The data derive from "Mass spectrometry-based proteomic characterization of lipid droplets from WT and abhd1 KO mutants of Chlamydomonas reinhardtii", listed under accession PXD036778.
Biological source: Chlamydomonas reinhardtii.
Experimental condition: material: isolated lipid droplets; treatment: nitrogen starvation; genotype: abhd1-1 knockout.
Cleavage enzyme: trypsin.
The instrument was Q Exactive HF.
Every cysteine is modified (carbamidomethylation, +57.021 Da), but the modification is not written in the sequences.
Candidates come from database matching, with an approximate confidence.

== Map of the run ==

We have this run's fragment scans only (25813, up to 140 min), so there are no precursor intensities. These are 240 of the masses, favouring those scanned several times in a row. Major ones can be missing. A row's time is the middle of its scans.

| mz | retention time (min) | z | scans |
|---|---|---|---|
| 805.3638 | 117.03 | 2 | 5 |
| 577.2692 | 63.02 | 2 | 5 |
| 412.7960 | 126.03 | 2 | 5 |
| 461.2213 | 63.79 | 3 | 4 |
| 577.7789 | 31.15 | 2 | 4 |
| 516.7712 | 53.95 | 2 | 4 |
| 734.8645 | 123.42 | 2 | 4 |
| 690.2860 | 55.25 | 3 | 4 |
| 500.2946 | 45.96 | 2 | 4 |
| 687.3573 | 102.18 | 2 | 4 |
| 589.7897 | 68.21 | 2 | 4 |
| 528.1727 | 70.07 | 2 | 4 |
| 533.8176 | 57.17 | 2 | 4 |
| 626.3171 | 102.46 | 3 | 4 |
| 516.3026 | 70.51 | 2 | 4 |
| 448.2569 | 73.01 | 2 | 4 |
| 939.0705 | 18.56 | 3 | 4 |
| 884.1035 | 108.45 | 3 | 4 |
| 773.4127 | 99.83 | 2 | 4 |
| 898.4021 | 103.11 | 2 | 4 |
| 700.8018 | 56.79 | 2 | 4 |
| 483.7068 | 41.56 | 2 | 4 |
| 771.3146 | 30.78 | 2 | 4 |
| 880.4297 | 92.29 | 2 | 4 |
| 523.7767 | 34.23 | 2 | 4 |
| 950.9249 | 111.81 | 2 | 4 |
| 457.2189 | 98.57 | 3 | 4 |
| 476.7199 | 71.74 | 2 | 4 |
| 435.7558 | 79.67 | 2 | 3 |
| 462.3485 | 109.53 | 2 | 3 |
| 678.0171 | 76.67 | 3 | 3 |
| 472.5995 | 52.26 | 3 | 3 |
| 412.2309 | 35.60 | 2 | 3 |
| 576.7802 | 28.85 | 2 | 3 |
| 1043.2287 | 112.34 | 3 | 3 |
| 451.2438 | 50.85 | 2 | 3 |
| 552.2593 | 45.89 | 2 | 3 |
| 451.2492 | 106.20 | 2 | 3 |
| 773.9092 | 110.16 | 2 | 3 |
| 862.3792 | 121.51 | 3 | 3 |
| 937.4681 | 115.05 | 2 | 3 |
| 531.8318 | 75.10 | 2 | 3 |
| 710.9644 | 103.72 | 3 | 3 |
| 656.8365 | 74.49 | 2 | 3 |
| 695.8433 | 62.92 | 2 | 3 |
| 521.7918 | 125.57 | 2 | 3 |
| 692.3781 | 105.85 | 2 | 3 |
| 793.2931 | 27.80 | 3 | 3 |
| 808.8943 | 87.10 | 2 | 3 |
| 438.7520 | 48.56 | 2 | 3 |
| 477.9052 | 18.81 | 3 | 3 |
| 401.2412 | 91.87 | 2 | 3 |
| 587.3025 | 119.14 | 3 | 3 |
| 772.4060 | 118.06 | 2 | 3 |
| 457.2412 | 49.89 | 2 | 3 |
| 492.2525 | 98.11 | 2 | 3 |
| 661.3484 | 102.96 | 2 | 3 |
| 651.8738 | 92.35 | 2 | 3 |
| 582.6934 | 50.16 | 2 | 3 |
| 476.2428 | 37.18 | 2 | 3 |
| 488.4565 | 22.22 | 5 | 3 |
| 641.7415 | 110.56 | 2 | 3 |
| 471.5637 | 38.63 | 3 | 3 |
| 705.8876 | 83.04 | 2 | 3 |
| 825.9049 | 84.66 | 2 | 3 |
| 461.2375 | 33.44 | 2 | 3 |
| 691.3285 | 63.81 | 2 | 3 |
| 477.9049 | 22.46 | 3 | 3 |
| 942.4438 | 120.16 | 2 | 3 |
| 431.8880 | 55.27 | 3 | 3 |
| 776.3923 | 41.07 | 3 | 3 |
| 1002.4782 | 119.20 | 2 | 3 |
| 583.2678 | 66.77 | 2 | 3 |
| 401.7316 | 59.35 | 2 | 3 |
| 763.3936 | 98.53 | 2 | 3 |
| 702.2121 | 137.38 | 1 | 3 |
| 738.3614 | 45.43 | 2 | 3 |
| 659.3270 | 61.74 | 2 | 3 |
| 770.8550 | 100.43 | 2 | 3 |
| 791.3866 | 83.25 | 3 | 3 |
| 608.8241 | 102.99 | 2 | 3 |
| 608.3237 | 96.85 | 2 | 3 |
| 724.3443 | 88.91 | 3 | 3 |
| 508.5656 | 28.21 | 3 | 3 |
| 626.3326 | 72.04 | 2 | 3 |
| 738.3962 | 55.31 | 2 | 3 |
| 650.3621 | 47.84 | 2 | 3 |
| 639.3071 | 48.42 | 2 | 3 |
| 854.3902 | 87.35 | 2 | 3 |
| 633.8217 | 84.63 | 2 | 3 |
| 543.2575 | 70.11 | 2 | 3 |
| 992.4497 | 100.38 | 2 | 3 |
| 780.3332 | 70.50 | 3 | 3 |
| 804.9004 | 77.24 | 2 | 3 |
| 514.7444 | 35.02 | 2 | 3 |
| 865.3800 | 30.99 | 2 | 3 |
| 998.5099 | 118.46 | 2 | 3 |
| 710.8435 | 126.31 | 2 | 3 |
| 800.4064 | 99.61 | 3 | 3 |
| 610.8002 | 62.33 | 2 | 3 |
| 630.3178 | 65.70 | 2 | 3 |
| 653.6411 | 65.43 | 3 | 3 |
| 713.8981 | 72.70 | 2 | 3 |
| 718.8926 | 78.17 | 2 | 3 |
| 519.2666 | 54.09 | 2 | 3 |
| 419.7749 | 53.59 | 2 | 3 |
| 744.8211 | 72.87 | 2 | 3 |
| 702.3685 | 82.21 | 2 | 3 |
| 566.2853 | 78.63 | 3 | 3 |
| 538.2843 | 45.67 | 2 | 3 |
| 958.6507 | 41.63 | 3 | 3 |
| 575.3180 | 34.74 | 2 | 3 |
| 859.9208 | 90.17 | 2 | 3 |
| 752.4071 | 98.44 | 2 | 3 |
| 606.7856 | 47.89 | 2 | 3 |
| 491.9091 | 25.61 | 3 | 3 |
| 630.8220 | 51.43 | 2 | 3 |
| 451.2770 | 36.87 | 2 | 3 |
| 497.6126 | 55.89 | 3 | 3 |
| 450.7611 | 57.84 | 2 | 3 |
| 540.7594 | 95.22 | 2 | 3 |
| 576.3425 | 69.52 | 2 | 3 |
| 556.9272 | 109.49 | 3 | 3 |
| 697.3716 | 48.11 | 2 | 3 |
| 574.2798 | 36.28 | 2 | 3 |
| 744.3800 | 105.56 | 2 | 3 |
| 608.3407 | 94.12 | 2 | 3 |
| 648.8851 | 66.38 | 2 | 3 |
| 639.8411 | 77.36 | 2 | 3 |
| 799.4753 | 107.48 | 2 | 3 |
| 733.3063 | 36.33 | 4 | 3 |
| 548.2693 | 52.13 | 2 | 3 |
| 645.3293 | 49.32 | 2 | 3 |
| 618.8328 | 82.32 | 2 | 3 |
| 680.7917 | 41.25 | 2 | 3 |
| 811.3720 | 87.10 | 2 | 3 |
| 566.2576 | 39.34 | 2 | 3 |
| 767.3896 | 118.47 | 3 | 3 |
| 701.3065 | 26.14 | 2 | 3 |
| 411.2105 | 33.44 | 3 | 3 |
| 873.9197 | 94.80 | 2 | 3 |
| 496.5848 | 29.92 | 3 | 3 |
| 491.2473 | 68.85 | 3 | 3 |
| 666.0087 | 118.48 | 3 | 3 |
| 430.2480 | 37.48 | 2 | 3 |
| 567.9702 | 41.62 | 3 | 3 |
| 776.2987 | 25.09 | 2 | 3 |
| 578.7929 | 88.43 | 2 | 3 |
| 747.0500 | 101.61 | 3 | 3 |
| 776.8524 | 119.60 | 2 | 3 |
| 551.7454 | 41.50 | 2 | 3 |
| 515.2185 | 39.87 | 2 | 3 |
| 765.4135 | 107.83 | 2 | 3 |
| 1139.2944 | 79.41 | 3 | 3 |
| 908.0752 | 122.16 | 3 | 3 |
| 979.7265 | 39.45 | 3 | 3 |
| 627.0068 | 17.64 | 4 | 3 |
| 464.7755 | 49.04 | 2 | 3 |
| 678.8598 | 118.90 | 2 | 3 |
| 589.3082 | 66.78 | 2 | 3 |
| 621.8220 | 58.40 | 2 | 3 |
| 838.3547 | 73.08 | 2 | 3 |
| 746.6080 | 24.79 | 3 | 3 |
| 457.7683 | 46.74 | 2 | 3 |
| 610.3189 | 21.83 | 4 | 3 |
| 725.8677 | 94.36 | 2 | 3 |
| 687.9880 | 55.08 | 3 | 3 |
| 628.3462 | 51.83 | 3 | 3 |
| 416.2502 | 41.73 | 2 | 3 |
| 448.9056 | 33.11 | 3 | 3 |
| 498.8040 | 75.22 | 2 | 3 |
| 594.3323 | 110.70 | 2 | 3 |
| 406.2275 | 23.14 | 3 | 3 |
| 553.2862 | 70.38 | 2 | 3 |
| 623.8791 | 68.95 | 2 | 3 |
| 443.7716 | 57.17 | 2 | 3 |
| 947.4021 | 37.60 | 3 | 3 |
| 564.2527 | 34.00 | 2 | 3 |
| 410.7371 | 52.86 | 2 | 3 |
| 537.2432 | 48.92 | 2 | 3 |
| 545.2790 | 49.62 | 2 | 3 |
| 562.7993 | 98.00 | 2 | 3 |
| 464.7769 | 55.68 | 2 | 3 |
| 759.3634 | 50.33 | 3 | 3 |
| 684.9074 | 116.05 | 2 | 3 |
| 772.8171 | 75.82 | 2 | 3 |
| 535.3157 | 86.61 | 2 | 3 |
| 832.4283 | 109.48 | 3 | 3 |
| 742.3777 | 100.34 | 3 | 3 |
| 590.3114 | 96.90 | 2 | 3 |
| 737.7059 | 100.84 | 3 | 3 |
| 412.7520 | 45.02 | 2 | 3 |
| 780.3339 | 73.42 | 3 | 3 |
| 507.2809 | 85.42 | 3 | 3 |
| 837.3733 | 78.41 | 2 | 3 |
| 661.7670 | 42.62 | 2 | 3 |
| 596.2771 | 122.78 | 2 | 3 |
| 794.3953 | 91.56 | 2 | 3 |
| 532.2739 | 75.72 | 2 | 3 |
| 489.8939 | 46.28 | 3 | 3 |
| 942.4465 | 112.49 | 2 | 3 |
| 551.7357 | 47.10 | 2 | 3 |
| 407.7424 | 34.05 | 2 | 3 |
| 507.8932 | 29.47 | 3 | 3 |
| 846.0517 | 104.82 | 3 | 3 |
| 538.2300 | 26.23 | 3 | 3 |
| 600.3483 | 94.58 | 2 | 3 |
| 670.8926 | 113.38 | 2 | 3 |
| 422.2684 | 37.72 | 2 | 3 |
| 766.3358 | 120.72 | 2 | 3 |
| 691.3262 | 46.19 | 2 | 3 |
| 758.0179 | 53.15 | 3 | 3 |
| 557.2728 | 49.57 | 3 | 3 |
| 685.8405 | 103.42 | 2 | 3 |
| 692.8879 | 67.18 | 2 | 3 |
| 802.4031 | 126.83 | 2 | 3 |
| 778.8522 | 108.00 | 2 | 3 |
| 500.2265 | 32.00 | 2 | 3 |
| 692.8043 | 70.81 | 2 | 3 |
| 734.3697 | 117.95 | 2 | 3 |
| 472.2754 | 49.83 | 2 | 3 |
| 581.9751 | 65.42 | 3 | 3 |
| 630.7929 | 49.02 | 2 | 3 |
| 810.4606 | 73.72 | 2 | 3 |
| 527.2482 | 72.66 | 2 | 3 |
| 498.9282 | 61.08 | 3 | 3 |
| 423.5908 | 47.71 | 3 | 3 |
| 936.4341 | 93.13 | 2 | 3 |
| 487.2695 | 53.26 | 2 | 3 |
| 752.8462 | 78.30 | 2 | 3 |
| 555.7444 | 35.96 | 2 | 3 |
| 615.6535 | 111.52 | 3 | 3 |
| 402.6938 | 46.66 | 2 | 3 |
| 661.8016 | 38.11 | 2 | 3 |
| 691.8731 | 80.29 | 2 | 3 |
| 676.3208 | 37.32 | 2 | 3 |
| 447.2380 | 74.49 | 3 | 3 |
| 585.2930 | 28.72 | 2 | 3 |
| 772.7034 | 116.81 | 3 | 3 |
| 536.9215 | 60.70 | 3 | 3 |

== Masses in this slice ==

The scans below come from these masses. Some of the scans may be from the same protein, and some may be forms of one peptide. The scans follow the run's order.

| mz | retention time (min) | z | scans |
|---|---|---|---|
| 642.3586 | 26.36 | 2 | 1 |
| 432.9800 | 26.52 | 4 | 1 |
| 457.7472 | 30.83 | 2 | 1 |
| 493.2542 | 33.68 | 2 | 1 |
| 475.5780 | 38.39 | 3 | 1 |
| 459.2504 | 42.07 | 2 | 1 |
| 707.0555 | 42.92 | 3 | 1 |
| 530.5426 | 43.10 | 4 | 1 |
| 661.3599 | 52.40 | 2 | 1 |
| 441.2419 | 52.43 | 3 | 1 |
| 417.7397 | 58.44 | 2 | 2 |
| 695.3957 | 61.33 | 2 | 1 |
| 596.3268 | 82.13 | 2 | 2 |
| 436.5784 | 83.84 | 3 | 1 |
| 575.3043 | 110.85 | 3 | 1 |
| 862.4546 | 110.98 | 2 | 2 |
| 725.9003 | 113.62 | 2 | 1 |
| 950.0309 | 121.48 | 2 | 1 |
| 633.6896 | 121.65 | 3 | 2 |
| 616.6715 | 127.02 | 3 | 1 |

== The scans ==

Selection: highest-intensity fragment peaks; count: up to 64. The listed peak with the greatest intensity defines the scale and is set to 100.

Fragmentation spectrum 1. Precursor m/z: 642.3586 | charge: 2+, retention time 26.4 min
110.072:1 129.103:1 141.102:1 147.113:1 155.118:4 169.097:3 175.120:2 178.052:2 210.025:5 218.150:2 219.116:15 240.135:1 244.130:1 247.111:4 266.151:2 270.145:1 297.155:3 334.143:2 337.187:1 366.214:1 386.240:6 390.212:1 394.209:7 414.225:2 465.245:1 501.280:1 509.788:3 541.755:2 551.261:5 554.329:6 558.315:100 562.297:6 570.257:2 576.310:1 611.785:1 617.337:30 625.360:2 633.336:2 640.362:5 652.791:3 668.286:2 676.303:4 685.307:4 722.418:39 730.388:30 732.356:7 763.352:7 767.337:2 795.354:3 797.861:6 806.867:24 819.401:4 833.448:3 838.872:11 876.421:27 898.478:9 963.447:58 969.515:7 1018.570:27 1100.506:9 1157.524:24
Best hit: PAPPAQPAPAPAAK
How sure: 0.99
Protein: Gliding motility related CaM kinase (CHLRE_16g665364v5, Q6V8K6)
Peak labels: y1-H2O 129.103, a2 141.102, y1 147.113, b2 169.097, y2 218.150, int. APA 240.135, b3 266.151, int. PAQ 297.155, int. APPA 337.187, y4 386.240, int. PPAQ 394.209, int. PAQPA 465.245, y11++ 509.788, y6 554.329, y12++ 558.315, b6 562.297, y7 625.360, y8 722.418, b8 730.388, y9-NH3 833.448, b10 898.478, y11 1018.570

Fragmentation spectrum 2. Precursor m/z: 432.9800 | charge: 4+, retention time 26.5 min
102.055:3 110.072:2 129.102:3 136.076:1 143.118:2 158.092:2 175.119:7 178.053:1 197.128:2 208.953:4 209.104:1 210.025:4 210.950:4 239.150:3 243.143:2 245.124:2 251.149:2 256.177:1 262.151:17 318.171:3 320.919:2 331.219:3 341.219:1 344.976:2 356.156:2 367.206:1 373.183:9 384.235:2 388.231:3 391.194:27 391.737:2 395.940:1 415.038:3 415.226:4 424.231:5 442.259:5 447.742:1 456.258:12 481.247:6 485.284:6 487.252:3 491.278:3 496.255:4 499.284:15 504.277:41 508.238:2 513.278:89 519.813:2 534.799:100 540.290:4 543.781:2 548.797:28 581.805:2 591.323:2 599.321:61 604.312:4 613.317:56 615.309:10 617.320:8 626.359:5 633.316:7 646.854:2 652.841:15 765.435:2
Best hit: VRQLERENAELESR
How sure: 0.99
Peak labels: imm(E) 102.055, y1-NH3 158.092, y1 175.119, b2-NH3 239.150, y2-NH3 245.124, b2 256.177, y2 262.151, b3-NH3 367.206, y3-H2O 373.183, b3 384.235, y3 391.194, b6++ 391.737, b7-NH3++ 447.742, b7++ 456.258, y4-NH3 487.252, y4 504.277, b8++ 513.278, b9++ 548.797, b10-H2O++ 604.312, b10++ 613.317, y5-H2O 615.309, b5 626.359, y5 633.316, b6-NH3 765.435

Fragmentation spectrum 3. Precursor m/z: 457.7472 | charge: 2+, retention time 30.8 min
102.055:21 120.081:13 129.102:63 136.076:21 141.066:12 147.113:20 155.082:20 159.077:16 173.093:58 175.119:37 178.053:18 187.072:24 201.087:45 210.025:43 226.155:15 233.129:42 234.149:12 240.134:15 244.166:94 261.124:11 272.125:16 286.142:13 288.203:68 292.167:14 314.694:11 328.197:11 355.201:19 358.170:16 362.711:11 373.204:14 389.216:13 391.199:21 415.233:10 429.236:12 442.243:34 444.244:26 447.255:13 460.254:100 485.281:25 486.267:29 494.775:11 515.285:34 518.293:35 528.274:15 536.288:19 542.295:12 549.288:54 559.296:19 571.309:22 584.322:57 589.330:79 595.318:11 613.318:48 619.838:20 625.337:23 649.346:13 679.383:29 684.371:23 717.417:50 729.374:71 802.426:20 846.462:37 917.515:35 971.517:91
Best hit: GKDVAAEPK
How sure: 0.90
Protein: Protein kinase domain-containing protein (CHLRE_09g393650v5, A0A2K3DDD0)
Peak labels: imm(E) 102.055, y1-H2O 129.102, y1 147.113, y2-H2O 226.155, y2 244.166, y3-H2O 355.201, y3 373.204, y8++ 429.236, y4 444.244, y5 515.285, b6 542.295, y7 729.374

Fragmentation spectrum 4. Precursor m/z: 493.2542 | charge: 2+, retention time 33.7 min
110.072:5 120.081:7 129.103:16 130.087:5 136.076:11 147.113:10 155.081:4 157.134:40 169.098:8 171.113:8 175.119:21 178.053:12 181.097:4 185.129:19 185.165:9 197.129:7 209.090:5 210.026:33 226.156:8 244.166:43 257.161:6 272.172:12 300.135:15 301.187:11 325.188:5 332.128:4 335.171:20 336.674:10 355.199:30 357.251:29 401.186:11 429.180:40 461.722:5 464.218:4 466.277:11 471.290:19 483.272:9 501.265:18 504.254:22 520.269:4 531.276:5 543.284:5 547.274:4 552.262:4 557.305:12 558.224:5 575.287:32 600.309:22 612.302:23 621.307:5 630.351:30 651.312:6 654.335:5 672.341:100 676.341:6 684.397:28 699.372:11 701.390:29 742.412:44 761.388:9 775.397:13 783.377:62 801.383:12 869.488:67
Best hit: AIEPAMEPK
How sure: 0.99
Protein: Gliding motility related CaM kinase (CHLRE_16g665364v5, Q6V8K6)
Peak labels: y1-H2O 129.103, y1-NH3 130.087, y1 147.113, a2 157.134, b2 185.129, y2-H2O 226.156, y2 244.166, int. AME 332.128, y6++ 336.674, y3-H2O 355.199, int. EPAM 429.180, y4 504.254, y5 575.287, y6-H2O 654.335, y6 672.341, y7-H2O 783.377, y7 801.383

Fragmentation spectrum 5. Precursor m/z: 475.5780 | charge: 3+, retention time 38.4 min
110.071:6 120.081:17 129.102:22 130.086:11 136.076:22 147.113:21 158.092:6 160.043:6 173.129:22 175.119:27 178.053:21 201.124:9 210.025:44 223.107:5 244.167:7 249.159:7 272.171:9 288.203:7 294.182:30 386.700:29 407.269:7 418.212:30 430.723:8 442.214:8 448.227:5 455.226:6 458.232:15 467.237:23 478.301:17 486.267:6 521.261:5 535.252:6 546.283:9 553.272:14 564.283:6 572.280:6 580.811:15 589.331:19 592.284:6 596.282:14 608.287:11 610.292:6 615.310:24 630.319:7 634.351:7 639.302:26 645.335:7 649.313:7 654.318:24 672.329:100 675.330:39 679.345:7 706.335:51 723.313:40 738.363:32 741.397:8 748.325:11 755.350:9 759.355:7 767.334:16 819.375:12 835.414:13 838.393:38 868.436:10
Best hit: TVREEGM[+15.9949]QALFK
How sure: 0.99
Protein: Mitochondrial carrier protein (CHLRE_03g202400v5, A0A2K3DZB9)
Peak labels: imm(F) 120.081, y1-H2O 129.102, y1-NH3 130.086, y1 147.113, a2 173.129, b2 201.124, y2 294.182, y3 407.269, y4 478.301, b4 486.267, y5-NH3 589.331, b5 615.310, b6-H2O 654.318, b6 672.329, b7 819.375

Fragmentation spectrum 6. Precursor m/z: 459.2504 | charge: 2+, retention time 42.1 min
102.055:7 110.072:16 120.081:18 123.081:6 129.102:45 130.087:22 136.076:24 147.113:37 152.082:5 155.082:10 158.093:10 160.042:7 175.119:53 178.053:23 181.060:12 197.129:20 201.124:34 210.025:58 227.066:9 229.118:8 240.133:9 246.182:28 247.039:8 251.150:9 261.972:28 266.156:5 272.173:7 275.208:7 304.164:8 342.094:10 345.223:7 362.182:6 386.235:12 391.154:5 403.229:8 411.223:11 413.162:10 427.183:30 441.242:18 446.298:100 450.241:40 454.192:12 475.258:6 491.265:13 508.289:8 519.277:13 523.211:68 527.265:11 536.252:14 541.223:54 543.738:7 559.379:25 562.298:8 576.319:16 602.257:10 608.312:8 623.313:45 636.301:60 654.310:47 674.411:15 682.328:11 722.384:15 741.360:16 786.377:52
Best hit: QDDISLVK
How sure: 0.99
Protein: Gliding motility related CaM kinase (CHLRE_16g665364v5, Q6V8K6)
Peak labels: y1-H2O 129.102, y1-NH3 130.087, y1 147.113, b2-NH3 227.066, y2 246.182, b3-NH3 342.094, y4 446.298, p-H2O++ 450.241, b4-H2O 454.192, b5-H2O 541.223, y5 559.379, b6-H2O 654.310, y6 674.411

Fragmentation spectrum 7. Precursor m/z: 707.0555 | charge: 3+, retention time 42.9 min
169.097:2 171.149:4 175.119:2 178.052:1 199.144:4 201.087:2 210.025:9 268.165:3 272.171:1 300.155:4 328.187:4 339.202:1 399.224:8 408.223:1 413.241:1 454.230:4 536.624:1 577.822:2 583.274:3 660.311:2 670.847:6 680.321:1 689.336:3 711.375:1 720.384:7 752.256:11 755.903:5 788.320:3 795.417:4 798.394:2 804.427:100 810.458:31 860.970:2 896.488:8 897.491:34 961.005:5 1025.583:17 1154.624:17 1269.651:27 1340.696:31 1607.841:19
Best hit: VVEAIPAVADEKSPQGKQPR
How sure: 0.99
Protein: Gliding motility related CaM kinase (CHLRE_16g665364v5, Q6V8K6)
Peak labels: int. PA 169.097, a2 171.149, y1 175.119, b2 199.144, int. EA 201.087, int. PAV 268.165, y2 272.171, int. VEA 300.155, b3 328.187, int. PAVA 339.202, b4 399.224, int. VEAI 413.241, int. PAVAD 454.230, y10++ 577.822, int. PAVADE 583.274, y12++ 670.847, y13-H2O++ 711.375, y13++ 720.384, y14++ 755.903, y15-H2O++ 795.417, y15++ 804.427, y7 810.458, y16++ 860.970, y17++ 896.488, y8 897.491, y18++ 961.005, y9 1025.583, y10 1154.624, y11 1269.651, y12 1340.696, y15 1607.841

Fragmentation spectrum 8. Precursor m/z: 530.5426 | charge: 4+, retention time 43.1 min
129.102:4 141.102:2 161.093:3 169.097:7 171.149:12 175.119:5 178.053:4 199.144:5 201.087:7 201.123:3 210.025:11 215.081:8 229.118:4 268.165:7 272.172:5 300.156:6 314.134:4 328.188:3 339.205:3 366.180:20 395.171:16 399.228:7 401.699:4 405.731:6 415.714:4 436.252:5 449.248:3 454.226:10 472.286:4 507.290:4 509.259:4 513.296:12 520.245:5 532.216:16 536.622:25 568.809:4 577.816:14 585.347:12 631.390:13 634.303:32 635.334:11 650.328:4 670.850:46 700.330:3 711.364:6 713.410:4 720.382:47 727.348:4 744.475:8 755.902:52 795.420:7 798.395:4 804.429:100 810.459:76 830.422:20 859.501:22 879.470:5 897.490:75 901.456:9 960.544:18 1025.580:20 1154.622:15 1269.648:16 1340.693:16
Same neutral mass as scan 7, at another charge and at about the same time. The peaks in common include that scan's y10, y10++, y11, y12, y12++, y13++, y14++ and y15++.
Best hit: VVEAIPAVADEKSPQGKQPR
How sure: 0.99
Protein: Gliding motility related CaM kinase (CHLRE_16g665364v5, Q6V8K6)
Peak labels: int. PA-CO 141.102, int. PA 169.097, a2 171.149, y1 175.119, b2 199.144, int. EA 201.087, int. VE-CO 201.123, int. VE 229.118, int. PAV 268.165, y2 272.172, int. VEA 300.156, b3 328.188, int. PAVA 339.205, b4 399.228, y7++ 405.731, y8++ 449.248, y9++ 513.296, y15+++ 536.622, y10-H2O++ 568.809, y10++ 577.816, y5 585.347, y11++ 635.334, y12++ 670.850, y6 713.410, y13++ 720.382, y14++ 755.902, y15-H2O++ 795.420, y15++ 804.429, y7 810.459, y8 897.490, y9 1025.580, y10 1154.622, y11 1269.648, y12 1340.693

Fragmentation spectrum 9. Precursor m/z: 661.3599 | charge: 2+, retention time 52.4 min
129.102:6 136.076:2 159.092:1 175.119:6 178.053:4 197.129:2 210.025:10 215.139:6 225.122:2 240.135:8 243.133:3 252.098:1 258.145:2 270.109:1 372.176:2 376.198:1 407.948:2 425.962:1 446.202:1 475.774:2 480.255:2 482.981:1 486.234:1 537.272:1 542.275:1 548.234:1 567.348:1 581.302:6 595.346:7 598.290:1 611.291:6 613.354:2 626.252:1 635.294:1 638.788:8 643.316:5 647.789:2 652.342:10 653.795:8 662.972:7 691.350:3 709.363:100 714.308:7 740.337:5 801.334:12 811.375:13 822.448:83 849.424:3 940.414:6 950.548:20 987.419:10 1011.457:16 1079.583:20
Best hit: ELEKIGATSFAR
How sure: 0.99
Protein: Uncharacterized protein (CHLRE_12g509750v5, A8IKI9)
Peak labels: y1 175.119, a2 215.139, b2-H2O 225.122, int. EK-H2O 240.135, b2 243.133, int. EK 258.145, b3 372.176, y3-NH3 376.198, y9++ 475.774, y4 480.255, y5 581.302, b5-H2O 595.346, b5 613.354, y6 652.342, y7-H2O 691.350, y7 709.363, y8 822.448, y9 950.548, y10 1079.583

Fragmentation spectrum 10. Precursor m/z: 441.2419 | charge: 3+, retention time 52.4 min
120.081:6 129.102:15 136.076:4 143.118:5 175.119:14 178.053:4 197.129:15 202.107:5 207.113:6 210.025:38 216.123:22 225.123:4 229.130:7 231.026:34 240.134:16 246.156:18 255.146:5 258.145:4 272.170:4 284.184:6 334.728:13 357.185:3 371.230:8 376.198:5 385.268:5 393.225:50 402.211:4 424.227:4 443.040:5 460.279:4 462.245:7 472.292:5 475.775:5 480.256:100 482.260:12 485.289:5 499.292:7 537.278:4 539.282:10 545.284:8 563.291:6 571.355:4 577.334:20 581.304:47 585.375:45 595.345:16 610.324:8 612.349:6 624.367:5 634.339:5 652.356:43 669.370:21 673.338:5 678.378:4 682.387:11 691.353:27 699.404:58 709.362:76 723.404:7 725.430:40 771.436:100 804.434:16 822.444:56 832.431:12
The same neutral mass as scan 9, in a different charge state and at about the same time. Shared peaks include scan 9's y1, y4, y5, y7, y8 and y9++.
Best hit: ELEKIGATSFAR
How sure: 0.99
Protein: Uncharacterized protein (CHLRE_12g509750v5, A8IKI9)
Peak labels: imm(F) 120.081, y1 175.119, b2-H2O 225.123, y2-NH3 229.130, int. EK-H2O 240.134, y2 246.156, int. EK 258.145, int. LEK 371.230, y3-NH3 376.198, y3 393.225, y4-H2O 462.245, y9++ 475.775, y4 480.256, b4-H2O 482.260, y5-H2O 563.291, y5 581.304, b5-H2O 595.345, y7-H2O 691.353, y7 709.362, b7-H2O 723.404, y8-H2O 804.434, y8 822.444

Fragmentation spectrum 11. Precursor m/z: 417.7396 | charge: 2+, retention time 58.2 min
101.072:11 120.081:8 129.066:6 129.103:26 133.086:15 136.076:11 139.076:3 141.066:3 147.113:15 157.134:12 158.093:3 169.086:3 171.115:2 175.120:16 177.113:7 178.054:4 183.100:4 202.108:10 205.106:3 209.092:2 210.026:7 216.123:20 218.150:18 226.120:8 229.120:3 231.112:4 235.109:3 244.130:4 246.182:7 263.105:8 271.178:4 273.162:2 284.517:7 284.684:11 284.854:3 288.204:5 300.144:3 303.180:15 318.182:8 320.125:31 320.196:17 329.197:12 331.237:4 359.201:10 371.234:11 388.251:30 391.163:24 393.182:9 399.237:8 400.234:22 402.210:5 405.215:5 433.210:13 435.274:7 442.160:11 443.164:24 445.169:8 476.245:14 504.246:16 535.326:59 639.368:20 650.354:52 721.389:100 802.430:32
Best hit: IADFGLAK
How sure: 0.99
Protein: Gliding motility related CaM kinase (CHLRE_16g665364v5, Q6V8K6)
Peak labels: imm(F) 120.081, y1-H2O 129.103, y1 147.113, a2 157.134, y2 218.150, int. FGL 318.182, int. DFG 320.125, y3 331.237, y4-NH3 371.234, int. ADFG 391.163, int. DFGL 433.210, b5 504.246, y5 535.326, y6 650.354, y7 721.389

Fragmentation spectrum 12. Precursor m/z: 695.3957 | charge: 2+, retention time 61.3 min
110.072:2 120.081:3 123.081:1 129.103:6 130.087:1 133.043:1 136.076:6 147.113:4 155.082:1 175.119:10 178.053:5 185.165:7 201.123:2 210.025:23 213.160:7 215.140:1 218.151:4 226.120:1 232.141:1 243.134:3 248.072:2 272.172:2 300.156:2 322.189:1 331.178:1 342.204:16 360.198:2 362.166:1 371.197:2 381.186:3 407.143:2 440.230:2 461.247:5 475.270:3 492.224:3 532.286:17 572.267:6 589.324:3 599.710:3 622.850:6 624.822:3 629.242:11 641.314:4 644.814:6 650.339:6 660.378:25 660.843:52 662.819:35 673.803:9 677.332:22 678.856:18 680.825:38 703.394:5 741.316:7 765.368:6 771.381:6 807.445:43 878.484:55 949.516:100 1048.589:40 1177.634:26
Best hit: VLEVAAFKATANR
How sure: 0.99
Protein: Uncharacterized protein (CHLRE_12g509750v5, A8IKI9)
Peak labels: imm(F) 120.081, y1 175.119, a2 185.165, b2 213.160, int. LE-CO 215.140, int. LE 243.134, int. EVA 300.156, b3 342.204, y3 360.198, y4 461.247, y9++ 475.270, y5 532.286, y11++ 589.324, y6 660.378, y7 807.445, y8 878.484, y9 949.516, y10 1048.589, y11 1177.634

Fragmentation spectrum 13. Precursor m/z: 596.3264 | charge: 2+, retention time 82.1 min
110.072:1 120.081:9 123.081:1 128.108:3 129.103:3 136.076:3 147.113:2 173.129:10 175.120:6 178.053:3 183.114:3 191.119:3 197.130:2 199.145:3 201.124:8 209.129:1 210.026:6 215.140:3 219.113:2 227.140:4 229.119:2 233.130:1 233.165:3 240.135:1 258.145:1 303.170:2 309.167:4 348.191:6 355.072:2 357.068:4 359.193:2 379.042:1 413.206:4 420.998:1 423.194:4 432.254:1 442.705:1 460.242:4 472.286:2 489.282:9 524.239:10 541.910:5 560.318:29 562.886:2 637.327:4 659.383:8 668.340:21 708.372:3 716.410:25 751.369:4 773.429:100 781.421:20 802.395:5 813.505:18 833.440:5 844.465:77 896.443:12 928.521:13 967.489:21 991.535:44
Best hit: SLFAGGVAGGLSR
How sure: 0.99
Protein: Mitochondrial carrier protein (CHLRE_03g202400v5, A0A2K3DZB9)
Peak labels: imm(F) 120.081, a2 173.129, y1 175.120, b2-H2O 183.114, int. FA-CO 191.119, b2 201.124, int. FA 219.113, int. GLS-H2O 240.135, int. GLS 258.145, b3 348.191, y4 432.254, y5 489.282, y6 560.318, y7 659.383, y8 716.410, y9 773.429, y10 844.465, y11 991.535

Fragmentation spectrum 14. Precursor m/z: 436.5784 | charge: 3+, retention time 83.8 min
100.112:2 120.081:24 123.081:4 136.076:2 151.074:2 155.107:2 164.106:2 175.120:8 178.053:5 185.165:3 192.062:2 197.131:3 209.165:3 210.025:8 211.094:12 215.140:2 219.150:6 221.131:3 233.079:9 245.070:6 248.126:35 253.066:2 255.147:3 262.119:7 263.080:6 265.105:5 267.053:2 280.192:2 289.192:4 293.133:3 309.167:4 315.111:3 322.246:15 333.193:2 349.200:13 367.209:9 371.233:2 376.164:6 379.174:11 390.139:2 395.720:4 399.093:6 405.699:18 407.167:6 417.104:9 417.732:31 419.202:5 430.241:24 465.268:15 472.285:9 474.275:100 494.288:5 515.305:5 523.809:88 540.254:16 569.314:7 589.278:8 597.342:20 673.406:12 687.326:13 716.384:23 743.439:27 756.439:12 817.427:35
Best hit: GGFVLTFRPASR
How sure: 0.99
Protein: Protein kinase domain-containing protein (CHLRE_09g393650v5, A0A2K3DDD0)
Peak labels: imm(F) 120.081, y1 175.120, int. LT 215.140, b3 262.119, y3 333.193, y6++ 367.209, y7++ 417.732, y4 430.241, y8-H2O++ 465.268, b5 474.275, y9++ 523.809, y5-NH3 569.314, y10++ 597.342, y6-NH3 716.384, y7-NH3 817.427

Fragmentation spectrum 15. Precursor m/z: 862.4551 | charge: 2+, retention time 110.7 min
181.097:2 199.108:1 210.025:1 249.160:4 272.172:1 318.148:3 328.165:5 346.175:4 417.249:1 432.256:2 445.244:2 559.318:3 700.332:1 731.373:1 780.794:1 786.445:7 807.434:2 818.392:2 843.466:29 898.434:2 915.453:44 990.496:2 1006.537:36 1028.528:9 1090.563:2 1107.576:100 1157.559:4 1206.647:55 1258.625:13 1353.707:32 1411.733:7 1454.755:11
Best hit: TAPTFVTYGNLSSLPR
How sure: 0.99
Protein: Uncharacterized protein (CHLRE_12g509750v5, A8IKI9)
Peak labels: int. PT-H2O 181.097, int. PT 199.108, y2 272.172, int. PTF-H2O 328.165, int. PTF 346.175, int. PTFV 445.244, y5 559.318, y7 786.445, y8 843.466, y9 1006.537, y10-NH3 1090.563, y10 1107.576, y11 1206.647, y12 1353.707, y13 1454.755
Probable second peptide in the scan: M[+15.9949]GLFTELPSPSDVSAR (2+, m/z 861.92): b3 318.148, y4 432.256, y9 915.453, y10 1028.528, y12 1258.625

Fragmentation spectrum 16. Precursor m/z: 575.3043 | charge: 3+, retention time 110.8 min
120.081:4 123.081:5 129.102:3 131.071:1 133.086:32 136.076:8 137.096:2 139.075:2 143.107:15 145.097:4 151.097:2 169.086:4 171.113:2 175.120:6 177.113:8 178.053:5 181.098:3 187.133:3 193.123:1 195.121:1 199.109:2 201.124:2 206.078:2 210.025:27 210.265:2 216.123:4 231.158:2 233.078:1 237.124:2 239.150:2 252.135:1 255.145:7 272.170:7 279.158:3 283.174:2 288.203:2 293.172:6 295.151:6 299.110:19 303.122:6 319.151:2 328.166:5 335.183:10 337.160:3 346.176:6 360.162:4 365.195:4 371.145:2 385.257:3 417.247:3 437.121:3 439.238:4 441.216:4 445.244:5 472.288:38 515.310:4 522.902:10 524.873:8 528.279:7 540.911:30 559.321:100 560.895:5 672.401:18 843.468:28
Same neutral mass as scan 15, at another charge and at about the same time. Shared peaks include that scan's y2, y5 and y8.
Best hit: TAPTFVTYGNLSSLPR
How sure: 0.90
Protein: Uncharacterized protein (CHLRE_12g509750v5, A8IKI9)
Peak labels: imm(F) 120.081, imm(Y) 136.076, a2 145.097, int. PT-CO 171.113, y1 175.120, int. PT-H2O 181.098, int. PT 199.109, int. VT 201.124, b3-H2O 252.135, y2-NH3 255.145, y2 272.170, int. PTF-H2O 328.166, int. PTF 346.176, y3 385.257, int. PTFV 445.244, y4 472.288, y5 559.321, y6 672.401, y8 843.468

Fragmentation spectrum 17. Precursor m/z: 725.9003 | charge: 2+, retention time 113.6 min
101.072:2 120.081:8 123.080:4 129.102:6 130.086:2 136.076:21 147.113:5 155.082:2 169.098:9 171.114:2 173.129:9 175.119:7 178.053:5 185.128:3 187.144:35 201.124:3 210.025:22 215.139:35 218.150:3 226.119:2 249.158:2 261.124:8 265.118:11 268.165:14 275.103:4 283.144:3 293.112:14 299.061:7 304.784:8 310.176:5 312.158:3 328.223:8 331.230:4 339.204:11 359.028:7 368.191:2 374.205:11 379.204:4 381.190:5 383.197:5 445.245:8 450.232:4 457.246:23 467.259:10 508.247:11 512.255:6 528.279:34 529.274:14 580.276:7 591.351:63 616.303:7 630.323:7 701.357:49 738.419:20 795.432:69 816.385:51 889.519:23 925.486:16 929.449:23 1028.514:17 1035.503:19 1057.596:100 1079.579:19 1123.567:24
Best hit: TILAQEGPLAFYK
How sure: 0.99
Protein: Mitochondrial carrier protein (CHLRE_03g202400v5, A0A2K3DZB9)
Peak labels: imm(Q) 101.072, imm(F) 120.081, y1-H2O 129.102, y1-NH3 130.086, imm(Y) 136.076, y1 147.113, a2 187.144, b2 215.139, int. GPL 268.165, y2 310.176, b3 328.223, int. GPLA 339.204, y3 457.246, y4 528.279, y6 738.419, y7 795.432, y9-NH3 1035.503, y10 1123.567

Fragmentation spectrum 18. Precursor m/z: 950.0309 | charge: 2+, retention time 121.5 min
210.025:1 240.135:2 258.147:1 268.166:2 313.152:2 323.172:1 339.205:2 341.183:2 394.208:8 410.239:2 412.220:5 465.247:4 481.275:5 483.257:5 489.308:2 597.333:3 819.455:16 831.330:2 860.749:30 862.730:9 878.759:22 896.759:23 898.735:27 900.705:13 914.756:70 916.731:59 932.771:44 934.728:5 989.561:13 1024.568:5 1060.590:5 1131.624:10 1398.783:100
Best hit: ASVATAPGLAAAVGSSVLATGK
How sure: 0.90
Protein: Uncharacterized protein (CHLRE_12g509750v5, A8IKI9)
Peak labels: b3-H2O 240.135, b3 258.147, int. PGL 268.166, int. APGL 339.205, int. ATAP 341.183, int. PGLAA 410.239, b5-H2O 412.220, int. PGLAAA 481.275, b6-H2O 483.257, y5 489.308, y9 819.455, y11 989.561, y12 1060.590, y13 1131.624, y16 1398.783

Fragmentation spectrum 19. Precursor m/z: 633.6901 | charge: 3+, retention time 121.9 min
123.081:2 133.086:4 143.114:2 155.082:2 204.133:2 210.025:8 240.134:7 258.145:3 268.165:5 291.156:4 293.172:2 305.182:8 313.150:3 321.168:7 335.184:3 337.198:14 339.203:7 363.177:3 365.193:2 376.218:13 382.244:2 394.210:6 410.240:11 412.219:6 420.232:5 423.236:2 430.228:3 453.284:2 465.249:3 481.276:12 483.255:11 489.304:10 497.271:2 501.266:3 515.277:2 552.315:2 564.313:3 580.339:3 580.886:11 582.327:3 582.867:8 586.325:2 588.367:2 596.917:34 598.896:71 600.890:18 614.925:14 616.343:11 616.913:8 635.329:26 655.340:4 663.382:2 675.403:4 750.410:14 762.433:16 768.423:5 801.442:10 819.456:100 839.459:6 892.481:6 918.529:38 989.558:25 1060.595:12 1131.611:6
The same neutral mass as scan 18, in a different charge state and at about the same time. Shared peaks include that scan's b3, y5, y9, y11 and y12.
Best hit: ASVATAPGLAAAVGSSVLATGK
How sure: 0.99
Protein: Uncharacterized protein (CHLRE_12g509750v5, A8IKI9)
Peak labels: int. PG 155.082, y2 204.133, b3-H2O 240.134, b3 258.145, int. PGL 268.165, y3 305.182, int. APGL 339.203, y4 376.218, int. PGLAA 410.240, b5-H2O 412.219, b5 430.228, int. PGLAAA 481.276, b6-H2O 483.255, y5 489.304, b6 501.266, y6 588.367, b8 655.340, y7 675.403, b9-H2O 750.410, y8 762.433, b9 768.423, y9-H2O 801.442, y9 819.456, b10 839.459, b11-H2O 892.481, y10 918.529, y11 989.558, y12 1060.595

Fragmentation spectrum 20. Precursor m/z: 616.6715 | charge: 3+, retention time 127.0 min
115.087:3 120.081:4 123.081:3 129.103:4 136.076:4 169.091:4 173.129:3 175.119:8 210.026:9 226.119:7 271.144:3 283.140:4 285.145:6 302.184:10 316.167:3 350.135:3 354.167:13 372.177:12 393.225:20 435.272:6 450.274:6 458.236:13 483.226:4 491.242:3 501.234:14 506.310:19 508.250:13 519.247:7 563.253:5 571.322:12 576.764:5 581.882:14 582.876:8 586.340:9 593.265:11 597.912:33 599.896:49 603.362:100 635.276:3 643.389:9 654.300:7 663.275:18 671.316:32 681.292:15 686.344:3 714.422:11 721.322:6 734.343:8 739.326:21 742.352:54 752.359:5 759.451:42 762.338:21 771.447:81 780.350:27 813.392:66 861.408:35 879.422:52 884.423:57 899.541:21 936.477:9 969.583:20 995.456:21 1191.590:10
Best hit: EGLDEHVVPIGVPAFLR
How sure: 0.99
Protein: Protein kinase domain-containing protein (CHLRE_09g393650v5, A0A2K3DDD0)
Peak labels: imm(F) 120.081, y1 175.119, y5++ 302.184, int. PAF 316.167, y3 435.272, y4 506.310, y5-NH3 586.340, y5 603.362, b6-H2O 663.275, a7 752.359, y7 759.451, b7-H2O 762.338, b7 780.350, b8-H2O 861.408, b8 879.422, y9 969.583

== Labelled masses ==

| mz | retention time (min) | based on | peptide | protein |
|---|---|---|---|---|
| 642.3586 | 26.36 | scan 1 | PAPPAQPAPAPAAK | Gliding motility related CaM kinase (Q6V8K6) |
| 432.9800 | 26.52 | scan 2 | VRQLERENAELESR | - |
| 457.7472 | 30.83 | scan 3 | GKDVAAEPK | Protein kinase domain-containing protein (A0A2K3DDD0) |
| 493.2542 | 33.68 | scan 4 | AIEPAMEPK | Gliding motility related CaM kinase (Q6V8K6) |
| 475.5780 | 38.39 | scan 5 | TVREEGM[+15.9949]QALFK | Mitochondrial carrier protein (A0A2K3DZB9) |
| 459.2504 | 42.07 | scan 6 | QDDISLVK | Gliding motility related CaM kinase (Q6V8K6) |
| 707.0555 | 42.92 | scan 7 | VVEAIPAVADEKSPQGKQPR | Gliding motility related CaM kinase (Q6V8K6) |
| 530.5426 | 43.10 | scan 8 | VVEAIPAVADEKSPQGKQPR | Gliding motility related CaM kinase (Q6V8K6) |
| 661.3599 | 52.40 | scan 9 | ELEKIGATSFAR | Uncharacterized protein (A8IKI9) |
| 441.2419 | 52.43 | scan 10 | ELEKIGATSFAR | Uncharacterized protein (A8IKI9) |
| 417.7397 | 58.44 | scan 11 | IADFGLAK | Gliding motility related CaM kinase (Q6V8K6) |
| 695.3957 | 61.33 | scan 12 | VLEVAAFKATANR | Uncharacterized protein (A8IKI9) |
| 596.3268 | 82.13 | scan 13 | SLFAGGVAGGLSR | Mitochondrial carrier protein (A0A2K3DZB9) |
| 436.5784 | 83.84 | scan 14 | GGFVLTFRPASR | Protein kinase domain-containing protein (A0A2K3DDD0) |
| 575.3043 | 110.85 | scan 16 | TAPTFVTYGNLSSLPR | Uncharacterized protein (A8IKI9) |
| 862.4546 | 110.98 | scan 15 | TAPTFVTYGNLSSLPR | Uncharacterized protein (A8IKI9) |
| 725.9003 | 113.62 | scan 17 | TILAQEGPLAFYK | Mitochondrial carrier protein (A0A2K3DZB9) |
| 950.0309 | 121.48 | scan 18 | ASVATAPGLAAAVGSSVLATGK | Uncharacterized protein (A8IKI9) |
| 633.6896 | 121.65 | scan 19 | ASVATAPGLAAAVGSSVLATGK | Uncharacterized protein (A8IKI9) |
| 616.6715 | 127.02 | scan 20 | EGLDEHVVPIGVPAFLR | Protein kinase domain-containing protein (A0A2K3DDD0) |

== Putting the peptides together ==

- Scans 1, 4, 6, 7, 8 and 11: 5 peptides of Gliding motility related CaM kinase (CHLRE_16g665364v5, Q6V8K6). These scans cover residues 66-99, 138-146 and 325-340 of its 465 residues.
- Scans 3, 14 and 20: 3 peptides of Protein kinase domain-containing protein (CHLRE_09g393650v5, A0A2K3DDD0). These scans cover residues 21-29 and 356-384 of its 894 residues.
- Scans 5, 13 and 17: 3 peptides of Mitochondrial carrier protein (CHLRE_03g202400v5, A0A2K3DZB9). These scans cover residues 34-46, 178-190 and 290-301 of its 336 residues.
- Scans 9, 10, 12, 15, 16, 18 and 19: 4 peptides of Uncharacterized protein (CHLRE_12g509750v5, A8IKI9). These scans cover residues 119-131, 139-150, 412-433 and 461-476 of its 485 residues.